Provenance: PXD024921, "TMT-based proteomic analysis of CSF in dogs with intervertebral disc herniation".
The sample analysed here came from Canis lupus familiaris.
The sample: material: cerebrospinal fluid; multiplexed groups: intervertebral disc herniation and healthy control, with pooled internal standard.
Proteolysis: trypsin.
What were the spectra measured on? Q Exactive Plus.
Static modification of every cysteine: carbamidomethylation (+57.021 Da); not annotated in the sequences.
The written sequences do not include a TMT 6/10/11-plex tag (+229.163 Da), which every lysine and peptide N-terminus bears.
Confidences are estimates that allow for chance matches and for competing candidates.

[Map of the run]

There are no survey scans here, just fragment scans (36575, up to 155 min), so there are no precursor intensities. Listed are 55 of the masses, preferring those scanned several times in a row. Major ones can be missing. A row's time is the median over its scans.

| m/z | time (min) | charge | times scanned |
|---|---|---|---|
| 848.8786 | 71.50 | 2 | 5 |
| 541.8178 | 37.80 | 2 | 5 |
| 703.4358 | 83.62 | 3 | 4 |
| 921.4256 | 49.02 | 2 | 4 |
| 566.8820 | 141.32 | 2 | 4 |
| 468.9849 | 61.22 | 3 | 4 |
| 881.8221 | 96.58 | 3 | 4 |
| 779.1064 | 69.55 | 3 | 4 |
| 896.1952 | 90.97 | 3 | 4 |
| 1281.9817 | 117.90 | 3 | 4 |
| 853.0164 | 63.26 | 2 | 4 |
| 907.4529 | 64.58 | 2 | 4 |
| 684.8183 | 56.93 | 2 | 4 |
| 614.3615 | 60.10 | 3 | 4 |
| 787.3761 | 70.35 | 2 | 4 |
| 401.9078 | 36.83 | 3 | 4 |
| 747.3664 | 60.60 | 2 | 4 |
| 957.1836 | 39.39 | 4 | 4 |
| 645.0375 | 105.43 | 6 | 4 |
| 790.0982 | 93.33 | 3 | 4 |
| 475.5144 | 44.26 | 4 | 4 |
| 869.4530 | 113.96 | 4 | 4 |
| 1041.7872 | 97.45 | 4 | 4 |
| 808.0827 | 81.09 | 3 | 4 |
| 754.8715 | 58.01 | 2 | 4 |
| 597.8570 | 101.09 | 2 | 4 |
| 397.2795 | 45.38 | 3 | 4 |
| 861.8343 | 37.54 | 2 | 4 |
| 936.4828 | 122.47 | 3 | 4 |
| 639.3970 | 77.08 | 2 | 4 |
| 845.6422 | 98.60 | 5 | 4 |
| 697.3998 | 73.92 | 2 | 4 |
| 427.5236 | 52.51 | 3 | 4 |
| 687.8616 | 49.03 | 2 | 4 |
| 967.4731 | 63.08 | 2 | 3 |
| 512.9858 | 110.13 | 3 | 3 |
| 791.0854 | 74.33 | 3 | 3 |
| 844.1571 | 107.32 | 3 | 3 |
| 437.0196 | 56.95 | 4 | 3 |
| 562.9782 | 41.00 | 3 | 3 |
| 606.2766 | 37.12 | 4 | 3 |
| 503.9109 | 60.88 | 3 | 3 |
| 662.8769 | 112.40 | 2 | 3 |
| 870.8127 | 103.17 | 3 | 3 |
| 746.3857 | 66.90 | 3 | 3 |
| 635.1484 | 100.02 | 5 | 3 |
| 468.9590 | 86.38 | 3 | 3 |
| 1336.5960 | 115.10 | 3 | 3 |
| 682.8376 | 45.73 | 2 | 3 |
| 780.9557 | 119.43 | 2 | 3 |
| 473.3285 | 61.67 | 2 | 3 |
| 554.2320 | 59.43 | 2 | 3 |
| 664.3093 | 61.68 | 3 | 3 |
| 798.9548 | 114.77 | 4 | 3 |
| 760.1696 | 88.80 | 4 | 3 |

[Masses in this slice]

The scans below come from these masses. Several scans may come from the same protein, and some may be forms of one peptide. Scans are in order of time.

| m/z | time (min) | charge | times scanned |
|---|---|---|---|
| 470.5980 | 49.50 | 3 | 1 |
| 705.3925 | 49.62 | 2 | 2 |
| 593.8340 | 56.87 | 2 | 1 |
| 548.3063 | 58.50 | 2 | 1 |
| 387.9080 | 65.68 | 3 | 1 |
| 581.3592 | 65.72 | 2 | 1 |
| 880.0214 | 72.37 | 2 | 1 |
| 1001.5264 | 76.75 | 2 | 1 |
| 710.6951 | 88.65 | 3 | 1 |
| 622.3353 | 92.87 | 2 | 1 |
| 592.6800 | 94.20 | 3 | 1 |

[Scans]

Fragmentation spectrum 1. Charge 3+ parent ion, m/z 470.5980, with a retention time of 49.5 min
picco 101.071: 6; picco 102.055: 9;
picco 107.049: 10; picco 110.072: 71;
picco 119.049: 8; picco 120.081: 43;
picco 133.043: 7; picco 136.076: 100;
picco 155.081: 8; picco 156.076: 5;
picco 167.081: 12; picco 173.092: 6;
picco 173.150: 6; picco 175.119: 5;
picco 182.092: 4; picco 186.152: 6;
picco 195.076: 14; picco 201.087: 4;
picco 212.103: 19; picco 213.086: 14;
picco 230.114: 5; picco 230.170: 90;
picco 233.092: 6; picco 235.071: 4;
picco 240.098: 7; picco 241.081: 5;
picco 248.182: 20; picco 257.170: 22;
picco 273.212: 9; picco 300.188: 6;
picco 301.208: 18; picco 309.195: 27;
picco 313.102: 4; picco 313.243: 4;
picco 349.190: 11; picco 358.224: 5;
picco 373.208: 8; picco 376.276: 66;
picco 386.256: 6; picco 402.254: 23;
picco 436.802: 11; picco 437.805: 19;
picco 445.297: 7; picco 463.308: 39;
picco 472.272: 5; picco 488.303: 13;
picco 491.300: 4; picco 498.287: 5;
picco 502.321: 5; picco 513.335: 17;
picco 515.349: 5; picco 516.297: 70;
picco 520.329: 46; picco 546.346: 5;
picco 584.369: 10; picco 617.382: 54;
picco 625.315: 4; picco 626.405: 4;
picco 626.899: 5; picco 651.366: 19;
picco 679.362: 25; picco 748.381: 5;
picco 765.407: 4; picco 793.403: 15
First choice: ATNYNPGSK
Estimated probability: 99%
From: Lysozyme C, spleen isozyme (P81709)
What each peak is: 376.276 (y_1 +K) | 463.308 (y_2 +S) | 520.329 (y_3 +G) | 617.382 (y_4 +P) | 309.195 (y_4++) | 301.208 (b_1 +A) | 402.254 (b_2 +T) | 516.297 (b_3 +N) | 679.362 (b_4 +Y) | 793.403 (b_5 +N) | 445.297 (y_2-H2O) | 502.321 (y_3-H2O) | 300.188 (y_4-H2O++) | 498.287 (b_3-H2O) | 273.212 (a_1) | 488.303 (a_3) | 651.366 (a_4) | 765.407 (a_5) | 155.081 (PG internal) | 212.103 (NP internal) | 136.076 (immonium Y) | 230.170 (whole tag)

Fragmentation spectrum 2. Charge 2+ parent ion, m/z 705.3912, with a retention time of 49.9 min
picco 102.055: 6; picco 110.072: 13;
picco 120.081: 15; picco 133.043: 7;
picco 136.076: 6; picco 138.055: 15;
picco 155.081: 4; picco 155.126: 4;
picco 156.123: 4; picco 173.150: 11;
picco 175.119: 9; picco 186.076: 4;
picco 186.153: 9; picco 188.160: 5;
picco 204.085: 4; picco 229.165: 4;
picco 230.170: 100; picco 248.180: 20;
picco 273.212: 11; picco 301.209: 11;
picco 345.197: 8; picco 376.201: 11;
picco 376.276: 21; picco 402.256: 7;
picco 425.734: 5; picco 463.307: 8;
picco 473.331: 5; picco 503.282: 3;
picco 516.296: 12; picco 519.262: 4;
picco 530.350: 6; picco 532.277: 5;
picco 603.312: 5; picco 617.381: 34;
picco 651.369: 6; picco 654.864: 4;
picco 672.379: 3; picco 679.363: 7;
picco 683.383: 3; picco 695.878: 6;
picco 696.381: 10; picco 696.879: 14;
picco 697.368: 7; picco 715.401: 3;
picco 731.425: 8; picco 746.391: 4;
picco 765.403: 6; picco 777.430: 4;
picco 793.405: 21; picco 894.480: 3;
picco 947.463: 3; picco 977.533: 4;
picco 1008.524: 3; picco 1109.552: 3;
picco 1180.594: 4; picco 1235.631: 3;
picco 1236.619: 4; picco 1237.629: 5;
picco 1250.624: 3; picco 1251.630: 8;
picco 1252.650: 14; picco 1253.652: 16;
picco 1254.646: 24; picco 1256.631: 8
Same neutral mass as scan 1, at another charge and at about the same time. Shared peaks include that scan's b_1, b_2, b_3, b_4, b_5, y_1, y_2 and y_4.
First choice: ATNYNPGSK
Estimated probability: 99%
From: Lysozyme C, spleen isozyme (P81709)
What each peak is: 376.276 (y_1 +K) | 463.307 (y_2 +S) | 617.381 (y_4 +PG) | 731.425 (y_5 +N) | 894.480 (y_6 +Y) | 1008.524 (y_7 +N) | 301.209 (b_1 +A) | 402.256 (b_2 +T) | 516.296 (b_3 +N) | 679.363 (b_4 +Y) | 793.405 (b_5 +N) | 947.463 (b_7 +PG) | 273.212 (a_1) | 651.369 (a_4) | 696.381 (parent-H2O++) | 696.879 (parent-NH3++) | 136.076 (immonium Y) | 230.170 (whole tag)

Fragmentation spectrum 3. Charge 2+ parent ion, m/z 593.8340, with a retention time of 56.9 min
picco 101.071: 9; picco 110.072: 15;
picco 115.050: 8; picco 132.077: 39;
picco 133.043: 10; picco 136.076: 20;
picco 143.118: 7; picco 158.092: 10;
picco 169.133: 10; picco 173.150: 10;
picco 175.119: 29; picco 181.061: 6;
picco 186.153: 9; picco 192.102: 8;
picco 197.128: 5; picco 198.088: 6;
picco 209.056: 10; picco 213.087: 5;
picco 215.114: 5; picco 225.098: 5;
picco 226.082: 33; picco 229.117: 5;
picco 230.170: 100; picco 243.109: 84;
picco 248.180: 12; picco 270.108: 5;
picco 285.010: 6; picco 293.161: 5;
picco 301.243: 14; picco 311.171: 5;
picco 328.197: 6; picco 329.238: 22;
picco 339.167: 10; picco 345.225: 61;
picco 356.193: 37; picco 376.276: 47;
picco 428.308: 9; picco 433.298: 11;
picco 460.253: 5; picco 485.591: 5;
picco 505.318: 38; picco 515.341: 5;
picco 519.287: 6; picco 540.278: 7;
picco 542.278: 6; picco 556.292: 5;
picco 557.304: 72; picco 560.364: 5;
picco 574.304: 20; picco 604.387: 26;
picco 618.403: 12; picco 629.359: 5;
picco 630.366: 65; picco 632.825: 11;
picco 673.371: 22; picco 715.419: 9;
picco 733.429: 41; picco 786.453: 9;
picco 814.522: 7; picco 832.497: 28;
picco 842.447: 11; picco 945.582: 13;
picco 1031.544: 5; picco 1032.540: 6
First choice: VVSDPN[Deamidated]GIR
Estimated probability: 99%
From: Lysozyme C, spleen isozyme (P81709)
What each peak is: 175.119 (y_1 +R) | 345.225 (y_3 +GI) | 460.253 (y_4 +N[Deamidated]) | 557.304 (y_5 +P) | 329.238 (b_1 +V) | 428.308 (b_2 +V) | 515.341 (b_3 +S) | 630.366 (b_4 +D) | 842.447 (b_6 +PN[Deamidated]) | 158.092 (y_1-NH3) | 328.197 (y_3-NH3) | 540.278 (y_5-NH3) | 301.243 (a_1) | 270.108 (PN[Deamidated]G internal) | 230.170 (whole tag)

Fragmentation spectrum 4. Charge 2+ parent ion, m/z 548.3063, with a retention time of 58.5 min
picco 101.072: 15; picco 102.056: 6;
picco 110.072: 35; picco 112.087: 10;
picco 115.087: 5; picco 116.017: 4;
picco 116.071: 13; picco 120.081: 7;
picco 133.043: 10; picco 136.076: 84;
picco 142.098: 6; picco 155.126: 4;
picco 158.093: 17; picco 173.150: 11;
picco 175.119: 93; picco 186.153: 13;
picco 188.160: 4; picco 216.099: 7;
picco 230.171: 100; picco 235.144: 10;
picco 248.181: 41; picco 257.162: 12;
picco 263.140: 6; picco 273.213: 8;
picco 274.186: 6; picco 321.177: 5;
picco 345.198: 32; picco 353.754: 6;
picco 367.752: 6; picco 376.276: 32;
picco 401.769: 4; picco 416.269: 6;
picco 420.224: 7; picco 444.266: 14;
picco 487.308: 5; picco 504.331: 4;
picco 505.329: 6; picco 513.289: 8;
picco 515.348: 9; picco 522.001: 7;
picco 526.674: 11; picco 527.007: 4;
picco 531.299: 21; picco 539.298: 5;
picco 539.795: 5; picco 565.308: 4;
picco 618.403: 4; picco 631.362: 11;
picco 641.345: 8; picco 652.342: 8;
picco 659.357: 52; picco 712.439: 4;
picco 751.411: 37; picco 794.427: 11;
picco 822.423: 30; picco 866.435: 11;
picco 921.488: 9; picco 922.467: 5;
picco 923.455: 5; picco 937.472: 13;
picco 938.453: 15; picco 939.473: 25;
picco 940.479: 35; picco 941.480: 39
First choice: DVSQYVR
Estimated probability: 90%
From: Lysozyme C, spleen isozyme (P81709)
What each peak is: 175.119 (y_1 +R) | 274.186 (y_2 +V) | 565.308 (y_4 +QY) | 652.342 (y_5 +S) | 751.411 (y_6 +V) | 345.198 (b_1 +D) | 444.266 (b_2 +V) | 531.299 (b_3 +S) | 659.357 (b_4 +Q) | 822.423 (b_5 +Y) | 921.488 (b_6 +V) | 158.093 (y_1-NH3) | 257.162 (y_2-NH3) | 420.224 (y_3-NH3) | 513.289 (b_3-H2O) | 641.345 (b_4-H2O) | 416.269 (a_2) | 631.362 (a_4) | 794.427 (a_5) | 539.298 (parent-H2O++) | 539.795 (parent-NH3++) | 216.099 (SQ internal) | 235.144 (YV-CO internal) | 263.140 (YV internal) | 101.072 (immonium Q) | 112.087 (immonium R-NH3) | 136.076 (immonium Y) | 230.171 (whole tag)

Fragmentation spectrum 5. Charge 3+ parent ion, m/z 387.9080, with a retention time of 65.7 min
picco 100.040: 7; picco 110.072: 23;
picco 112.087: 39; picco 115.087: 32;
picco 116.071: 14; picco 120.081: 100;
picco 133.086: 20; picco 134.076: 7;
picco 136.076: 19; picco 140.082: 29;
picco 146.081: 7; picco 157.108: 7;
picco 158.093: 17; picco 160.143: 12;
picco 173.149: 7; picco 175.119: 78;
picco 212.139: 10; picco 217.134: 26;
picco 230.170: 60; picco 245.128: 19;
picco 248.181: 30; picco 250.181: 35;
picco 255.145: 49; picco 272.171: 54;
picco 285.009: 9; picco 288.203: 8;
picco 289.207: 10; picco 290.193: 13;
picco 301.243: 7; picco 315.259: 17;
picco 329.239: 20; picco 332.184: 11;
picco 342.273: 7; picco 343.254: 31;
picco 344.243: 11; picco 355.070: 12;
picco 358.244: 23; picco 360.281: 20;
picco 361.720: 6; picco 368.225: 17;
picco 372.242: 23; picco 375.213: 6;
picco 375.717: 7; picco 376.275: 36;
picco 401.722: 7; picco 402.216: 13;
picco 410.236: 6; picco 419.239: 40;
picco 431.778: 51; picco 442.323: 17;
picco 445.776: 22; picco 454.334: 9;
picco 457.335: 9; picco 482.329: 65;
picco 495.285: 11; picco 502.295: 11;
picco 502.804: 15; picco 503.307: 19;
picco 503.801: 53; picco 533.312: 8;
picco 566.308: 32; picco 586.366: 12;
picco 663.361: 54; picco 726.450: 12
First choice: IRPFFPR
Estimated probability: 99%
From: Fibrinogen beta chain (A0A8C0RFP0)
What each peak is: 175.119 (y_1 +R) | 272.171 (y_2 +P) | 419.239 (y_3 +F) | 566.308 (y_4 +F) | 663.361 (y_5 +P) | 332.184 (y_5++) | 410.236 (y_6++ +R) | 343.254 (b_1 +I) | 250.181 (b_2++ +R) | 372.242 (b_4++ +PF) | 445.776 (b_5++ +F) | 157.108 (y_1-H2O) | 158.093 (y_1-NH3) | 255.145 (y_2-NH3) | 402.216 (y_3-NH3) | 401.722 (y_6-NH3++) | 482.329 (b_2-NH3) | 290.193 (b_3-NH3++) | 726.450 (b_4-NH3) | 315.259 (a_1) | 217.134 (PF-CO internal) | 245.128 (PF internal) | 112.087 (immonium R-NH3) | 120.081 (immonium F) | 230.170 (whole tag)

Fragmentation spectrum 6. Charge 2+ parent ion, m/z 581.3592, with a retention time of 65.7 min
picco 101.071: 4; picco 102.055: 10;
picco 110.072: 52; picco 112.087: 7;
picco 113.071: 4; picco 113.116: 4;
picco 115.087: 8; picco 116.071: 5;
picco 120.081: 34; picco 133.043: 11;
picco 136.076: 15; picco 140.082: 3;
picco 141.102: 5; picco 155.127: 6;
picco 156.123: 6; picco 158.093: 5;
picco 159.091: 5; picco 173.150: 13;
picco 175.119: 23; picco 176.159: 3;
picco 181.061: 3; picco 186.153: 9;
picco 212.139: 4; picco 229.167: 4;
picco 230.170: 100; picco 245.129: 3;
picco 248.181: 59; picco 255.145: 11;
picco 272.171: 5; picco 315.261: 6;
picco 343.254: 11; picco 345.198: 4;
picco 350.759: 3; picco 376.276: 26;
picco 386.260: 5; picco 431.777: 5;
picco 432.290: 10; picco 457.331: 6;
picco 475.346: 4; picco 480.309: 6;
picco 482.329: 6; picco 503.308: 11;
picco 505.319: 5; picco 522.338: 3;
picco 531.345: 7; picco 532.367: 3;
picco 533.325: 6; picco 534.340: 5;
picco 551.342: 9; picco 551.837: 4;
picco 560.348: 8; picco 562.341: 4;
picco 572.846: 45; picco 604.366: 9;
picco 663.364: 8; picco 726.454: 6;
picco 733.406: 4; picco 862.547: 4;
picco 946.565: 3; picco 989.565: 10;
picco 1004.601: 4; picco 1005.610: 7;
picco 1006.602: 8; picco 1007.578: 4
The same neutral mass as scan 5, in a different charge state and at about the same time. Shared peaks include scan 5's b_1, y_1, y_2 and y_5.
First choice: IRPFFPR
Estimated probability: 95%
From: Fibrinogen beta chain (A0A8C0RFP0)
What each peak is: 175.119 (y_1 +R) | 272.171 (y_2 +P) | 663.364 (y_5 +PFF) | 343.254 (b_1 +I) | 158.093 (y_1-NH3) | 255.145 (y_2-NH3) | 482.329 (b_2-NH3) | 726.454 (b_4-NH3) | 315.261 (a_1) | 572.846 (parent-NH3++) | 112.087 (immonium R-NH3) | 120.081 (immonium F) | 230.170 (whole tag)

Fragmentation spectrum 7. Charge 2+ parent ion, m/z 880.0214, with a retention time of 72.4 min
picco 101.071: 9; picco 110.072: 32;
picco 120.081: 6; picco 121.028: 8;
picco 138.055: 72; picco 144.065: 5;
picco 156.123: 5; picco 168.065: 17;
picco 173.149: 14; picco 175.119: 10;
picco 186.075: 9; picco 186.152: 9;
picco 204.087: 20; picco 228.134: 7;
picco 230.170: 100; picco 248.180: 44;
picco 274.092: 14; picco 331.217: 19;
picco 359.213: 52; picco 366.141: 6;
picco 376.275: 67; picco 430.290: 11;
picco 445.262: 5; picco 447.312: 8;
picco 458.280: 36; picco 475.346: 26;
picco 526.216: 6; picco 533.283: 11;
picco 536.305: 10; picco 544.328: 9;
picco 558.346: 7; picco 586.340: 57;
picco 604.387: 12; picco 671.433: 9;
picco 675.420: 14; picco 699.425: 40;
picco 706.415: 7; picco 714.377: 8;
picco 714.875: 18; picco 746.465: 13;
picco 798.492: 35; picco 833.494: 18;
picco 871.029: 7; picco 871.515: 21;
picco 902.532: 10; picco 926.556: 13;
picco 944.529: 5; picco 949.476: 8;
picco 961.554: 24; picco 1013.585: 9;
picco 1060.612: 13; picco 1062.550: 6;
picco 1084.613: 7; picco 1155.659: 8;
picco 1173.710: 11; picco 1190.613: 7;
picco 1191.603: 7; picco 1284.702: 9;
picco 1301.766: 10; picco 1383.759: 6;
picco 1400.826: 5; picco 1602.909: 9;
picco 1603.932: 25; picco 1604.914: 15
First choice: EVQLVQSAAEVK
Estimated probability: 99%
From: Ig-like domain-containing protein (A0A8C0RAQ3)
What each peak is: 376.275 (y_1 +K) | 475.346 (y_2 +V) | 604.387 (y_3 +E) | 675.420 (y_4 +A) | 746.465 (y_5 +A) | 833.494 (y_6 +S) | 961.554 (y_7 +Q) | 1060.612 (y_8 +V) | 1173.710 (y_9 +L) | 1301.766 (y_10 +Q) | 1400.826 (y_11 +V) | 359.213 (b_1 +E) | 458.280 (b_2 +V) | 586.340 (b_3 +Q) | 699.425 (b_4 +L) | 798.492 (b_5 +V) | 926.556 (b_6 +Q) | 1013.585 (b_7 +S) | 1084.613 (b_8 +A) | 1155.659 (b_9 +A) | 1284.702 (b_10 +E) | 1383.759 (b_11 +V) | 944.529 (y_7-NH3) | 331.217 (a_1) | 430.290 (a_2) | 558.346 (a_3) | 671.433 (a_4) | 871.029 (parent-H2O++) | 871.515 (parent-NH3++) | 228.134 (VQ internal) | 101.071 (immonium Q) | 230.170 (whole tag)

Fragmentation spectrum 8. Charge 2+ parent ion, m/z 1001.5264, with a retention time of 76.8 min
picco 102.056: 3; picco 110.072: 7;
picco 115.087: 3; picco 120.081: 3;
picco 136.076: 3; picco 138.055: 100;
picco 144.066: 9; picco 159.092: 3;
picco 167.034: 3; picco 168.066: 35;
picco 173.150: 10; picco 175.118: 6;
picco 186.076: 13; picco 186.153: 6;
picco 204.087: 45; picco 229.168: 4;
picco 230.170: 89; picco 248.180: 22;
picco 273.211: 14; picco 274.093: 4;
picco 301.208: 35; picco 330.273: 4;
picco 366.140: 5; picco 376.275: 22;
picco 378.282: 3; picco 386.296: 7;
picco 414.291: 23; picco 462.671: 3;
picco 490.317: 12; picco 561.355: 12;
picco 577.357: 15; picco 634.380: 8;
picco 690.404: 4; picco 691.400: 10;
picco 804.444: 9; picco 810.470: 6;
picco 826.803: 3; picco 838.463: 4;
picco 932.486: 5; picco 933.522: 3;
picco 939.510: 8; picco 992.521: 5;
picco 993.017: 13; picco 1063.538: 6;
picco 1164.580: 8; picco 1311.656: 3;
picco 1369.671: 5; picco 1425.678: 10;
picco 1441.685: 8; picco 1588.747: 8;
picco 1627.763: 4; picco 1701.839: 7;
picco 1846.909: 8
First choice: ALYGGFTMQNEANK
Estimated probability: 99%
From: Fibrinogen beta chain (A0A8C0RFP0)
What each peak is: 376.275 (y_1 +K) | 490.317 (y_2 +N) | 561.355 (y_3 +A) | 690.404 (y_4 +E) | 804.444 (y_5 +N) | 932.486 (y_6 +Q) | 1063.538 (y_7 +M) | 1164.580 (y_8 +T) | 1311.656 (y_9 +F) | 1425.678 (y_11 +GG) | 1588.747 (y_12 +Y) | 1701.839 (y_13 +L) | 301.208 (b_1 +A) | 414.291 (b_2 +L) | 577.357 (b_3 +Y) | 634.380 (b_4 +G) | 691.400 (b_5 +G) | 838.463 (b_6 +F) | 939.510 (b_7 +T) | 1441.685 (b_11) | 273.211 (a_1) | 386.296 (a_2) | 810.470 (a_6) | 992.521 (parent-H2O++) | 993.017 (parent-NH3++) | 102.056 (immonium E) | 120.081 (immonium F) | 136.076 (immonium Y) | 230.170 (whole tag)

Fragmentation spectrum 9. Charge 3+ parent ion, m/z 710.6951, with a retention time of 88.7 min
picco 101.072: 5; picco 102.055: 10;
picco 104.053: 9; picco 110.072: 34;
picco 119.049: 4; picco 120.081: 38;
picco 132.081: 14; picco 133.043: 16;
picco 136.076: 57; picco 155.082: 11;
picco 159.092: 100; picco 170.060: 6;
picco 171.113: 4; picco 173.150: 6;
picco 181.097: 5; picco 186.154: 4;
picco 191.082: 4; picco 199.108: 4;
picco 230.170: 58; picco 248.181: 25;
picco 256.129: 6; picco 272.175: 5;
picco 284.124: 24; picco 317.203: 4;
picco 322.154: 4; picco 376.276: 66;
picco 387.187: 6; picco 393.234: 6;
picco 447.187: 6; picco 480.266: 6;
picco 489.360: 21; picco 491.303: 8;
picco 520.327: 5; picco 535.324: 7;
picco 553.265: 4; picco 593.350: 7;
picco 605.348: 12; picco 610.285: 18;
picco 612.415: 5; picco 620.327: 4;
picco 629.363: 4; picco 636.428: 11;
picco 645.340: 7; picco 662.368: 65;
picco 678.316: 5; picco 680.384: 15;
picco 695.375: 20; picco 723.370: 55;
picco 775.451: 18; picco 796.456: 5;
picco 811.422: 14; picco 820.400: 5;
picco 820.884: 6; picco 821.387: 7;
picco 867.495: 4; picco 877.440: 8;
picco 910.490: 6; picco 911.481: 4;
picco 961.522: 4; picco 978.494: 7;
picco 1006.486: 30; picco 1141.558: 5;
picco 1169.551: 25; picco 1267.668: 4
First choice: YCGLPGEYWLGNDK
Estimated probability: 99%
From: Fibrinogen beta chain (A0A8C0RFP0)
What each peak is: 376.276 (y_1 +K) | 491.303 (y_2 +D) | 605.348 (y_3 +N) | 662.368 (y_4 +G) | 775.451 (y_5 +L) | 961.522 (y_6 +W) | 393.234 (b_1 +Y) | 553.265 (b_2 +C) | 610.285 (b_3 +G) | 723.370 (b_4 +L) | 877.440 (b_6 +PG) | 1006.486 (b_7 +E) | 1169.551 (b_8 +Y) | 645.340 (y_4-NH3) | 695.375 (a_4) | 978.494 (a_7) | 1141.558 (a_8) | 155.082 (PG internal) | 171.113 (GL internal) | 284.124 (PGE internal) | 447.187 (PGEY internal) | 102.055 (immonium E) | 133.043 (immonium C(cam)) | 136.076 (immonium Y) | 159.092 (immonium W) | 230.170 (whole tag)

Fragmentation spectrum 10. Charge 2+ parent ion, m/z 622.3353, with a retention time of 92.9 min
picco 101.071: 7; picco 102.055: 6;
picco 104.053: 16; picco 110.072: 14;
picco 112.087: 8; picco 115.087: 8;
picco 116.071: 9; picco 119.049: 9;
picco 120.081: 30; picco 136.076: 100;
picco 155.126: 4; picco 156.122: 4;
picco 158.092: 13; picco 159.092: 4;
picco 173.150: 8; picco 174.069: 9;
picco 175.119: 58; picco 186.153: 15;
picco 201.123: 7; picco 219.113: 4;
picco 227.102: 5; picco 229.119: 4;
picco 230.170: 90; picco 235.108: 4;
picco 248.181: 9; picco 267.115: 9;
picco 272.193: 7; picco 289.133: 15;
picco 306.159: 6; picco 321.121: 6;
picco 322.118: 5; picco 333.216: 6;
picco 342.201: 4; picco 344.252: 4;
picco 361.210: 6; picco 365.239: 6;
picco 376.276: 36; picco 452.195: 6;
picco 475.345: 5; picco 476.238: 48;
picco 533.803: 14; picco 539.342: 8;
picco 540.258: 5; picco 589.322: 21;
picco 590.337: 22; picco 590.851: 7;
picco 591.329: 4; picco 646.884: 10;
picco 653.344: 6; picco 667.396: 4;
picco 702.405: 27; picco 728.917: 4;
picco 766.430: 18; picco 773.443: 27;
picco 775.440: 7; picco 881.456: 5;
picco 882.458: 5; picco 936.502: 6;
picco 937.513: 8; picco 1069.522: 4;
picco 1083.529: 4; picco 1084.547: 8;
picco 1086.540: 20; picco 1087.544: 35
First choice: unidentified
A peptide near this m/z would explain some peaks: MDILAYMR/2 at m/z 621.33, with 175.119 (y_1) | 306.159 (y_2) | 476.238 (b_2) | 540.258 (y_4) | 589.322 (b_3) | 653.344 (y_5) | 702.405 (b_4) | 766.430 (y_6) | 773.443 (b_5) | 881.456 (y_7) | 936.502 (b_6)

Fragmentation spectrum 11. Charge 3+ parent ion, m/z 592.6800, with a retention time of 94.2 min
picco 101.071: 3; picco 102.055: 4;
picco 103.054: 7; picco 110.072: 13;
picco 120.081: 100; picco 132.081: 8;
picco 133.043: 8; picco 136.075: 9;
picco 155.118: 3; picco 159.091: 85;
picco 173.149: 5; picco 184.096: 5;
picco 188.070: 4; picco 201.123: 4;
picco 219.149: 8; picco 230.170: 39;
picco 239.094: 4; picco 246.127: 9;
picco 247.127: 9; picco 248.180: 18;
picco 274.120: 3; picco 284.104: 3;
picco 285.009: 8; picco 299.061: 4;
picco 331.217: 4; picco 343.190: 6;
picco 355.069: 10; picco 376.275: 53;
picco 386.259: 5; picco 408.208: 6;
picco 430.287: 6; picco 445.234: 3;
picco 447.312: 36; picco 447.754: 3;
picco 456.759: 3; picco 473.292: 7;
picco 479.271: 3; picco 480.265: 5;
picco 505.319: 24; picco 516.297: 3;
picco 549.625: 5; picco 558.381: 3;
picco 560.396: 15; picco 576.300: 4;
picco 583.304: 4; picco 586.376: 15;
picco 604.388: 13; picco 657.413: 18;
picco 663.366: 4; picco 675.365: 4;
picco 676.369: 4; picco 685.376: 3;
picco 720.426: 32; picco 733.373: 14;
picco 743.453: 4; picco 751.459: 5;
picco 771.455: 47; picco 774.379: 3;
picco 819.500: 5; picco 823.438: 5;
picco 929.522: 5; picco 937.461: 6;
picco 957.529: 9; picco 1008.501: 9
First choice: GVSLANWVCLAK
Estimated probability: 99%
From: Lysozyme C, spleen isozyme (P81709)
What each peak is: 376.275 (y_1 +K) | 447.312 (y_2 +A) | 560.396 (y_3 +L) | 720.426 (y_4 +C) | 819.500 (y_5 +V) | 386.259 (b_2 +GV) | 473.292 (b_3 +S) | 586.376 (b_4 +L) | 657.413 (b_5 +A) | 771.455 (b_6 +N) | 957.529 (b_7 +W) | 430.287 (y_2-NH3) | 558.381 (a_4) | 201.123 (SL internal) | 246.127 (CL-CO internal) | 274.120 (CL internal) | 133.043 (immonium C(cam)) | 159.091 (immonium W) | 230.170 (whole tag)

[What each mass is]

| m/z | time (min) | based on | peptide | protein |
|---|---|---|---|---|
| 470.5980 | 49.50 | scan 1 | ATNYNPGSK | Lysozyme C, spleen isozyme (P81709) |
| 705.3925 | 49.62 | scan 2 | ATNYNPGSK | Lysozyme C, spleen isozyme (P81709) |
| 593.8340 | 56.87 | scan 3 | VVSDPN[Deamidated]GIR | Lysozyme C, spleen isozyme (P81709) |
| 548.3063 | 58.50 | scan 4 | DVSQYVR | Lysozyme C, spleen isozyme (P81709) |
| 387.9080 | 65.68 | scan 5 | IRPFFPR | Fibrinogen beta chain (A0A8C0RFP0) |
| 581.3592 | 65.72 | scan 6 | IRPFFPR | Fibrinogen beta chain (A0A8C0RFP0) |
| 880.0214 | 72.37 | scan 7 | EVQLVQSAAEVK | Ig-like domain-containing protein (A0A8C0RAQ3) |
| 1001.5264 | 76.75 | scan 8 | ALYGGFTMQNEANK | Fibrinogen beta chain (A0A8C0RFP0) |
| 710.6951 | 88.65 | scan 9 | YCGLPGEYWLGNDK | Fibrinogen beta chain (A0A8C0RFP0) |
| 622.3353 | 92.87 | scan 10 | no label | - |
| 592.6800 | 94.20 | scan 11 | GVSLANWVCLAK | Lysozyme C, spleen isozyme (P81709) |

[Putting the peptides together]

- Scans 1, 2, 3, 4 and 11: 4 peptides of Lysozyme C, spleen isozyme (P81709). These scans cover residues 22-33, 42-50, 99-107 and 120-126 of its 130 residues.
- Scans 5, 6, 8 and 9: 3 peptides of Fibrinogen beta chain (A0A8C0RFP0). These scans cover residues 319-332, 358-371 and 453-459 of its 460 residues.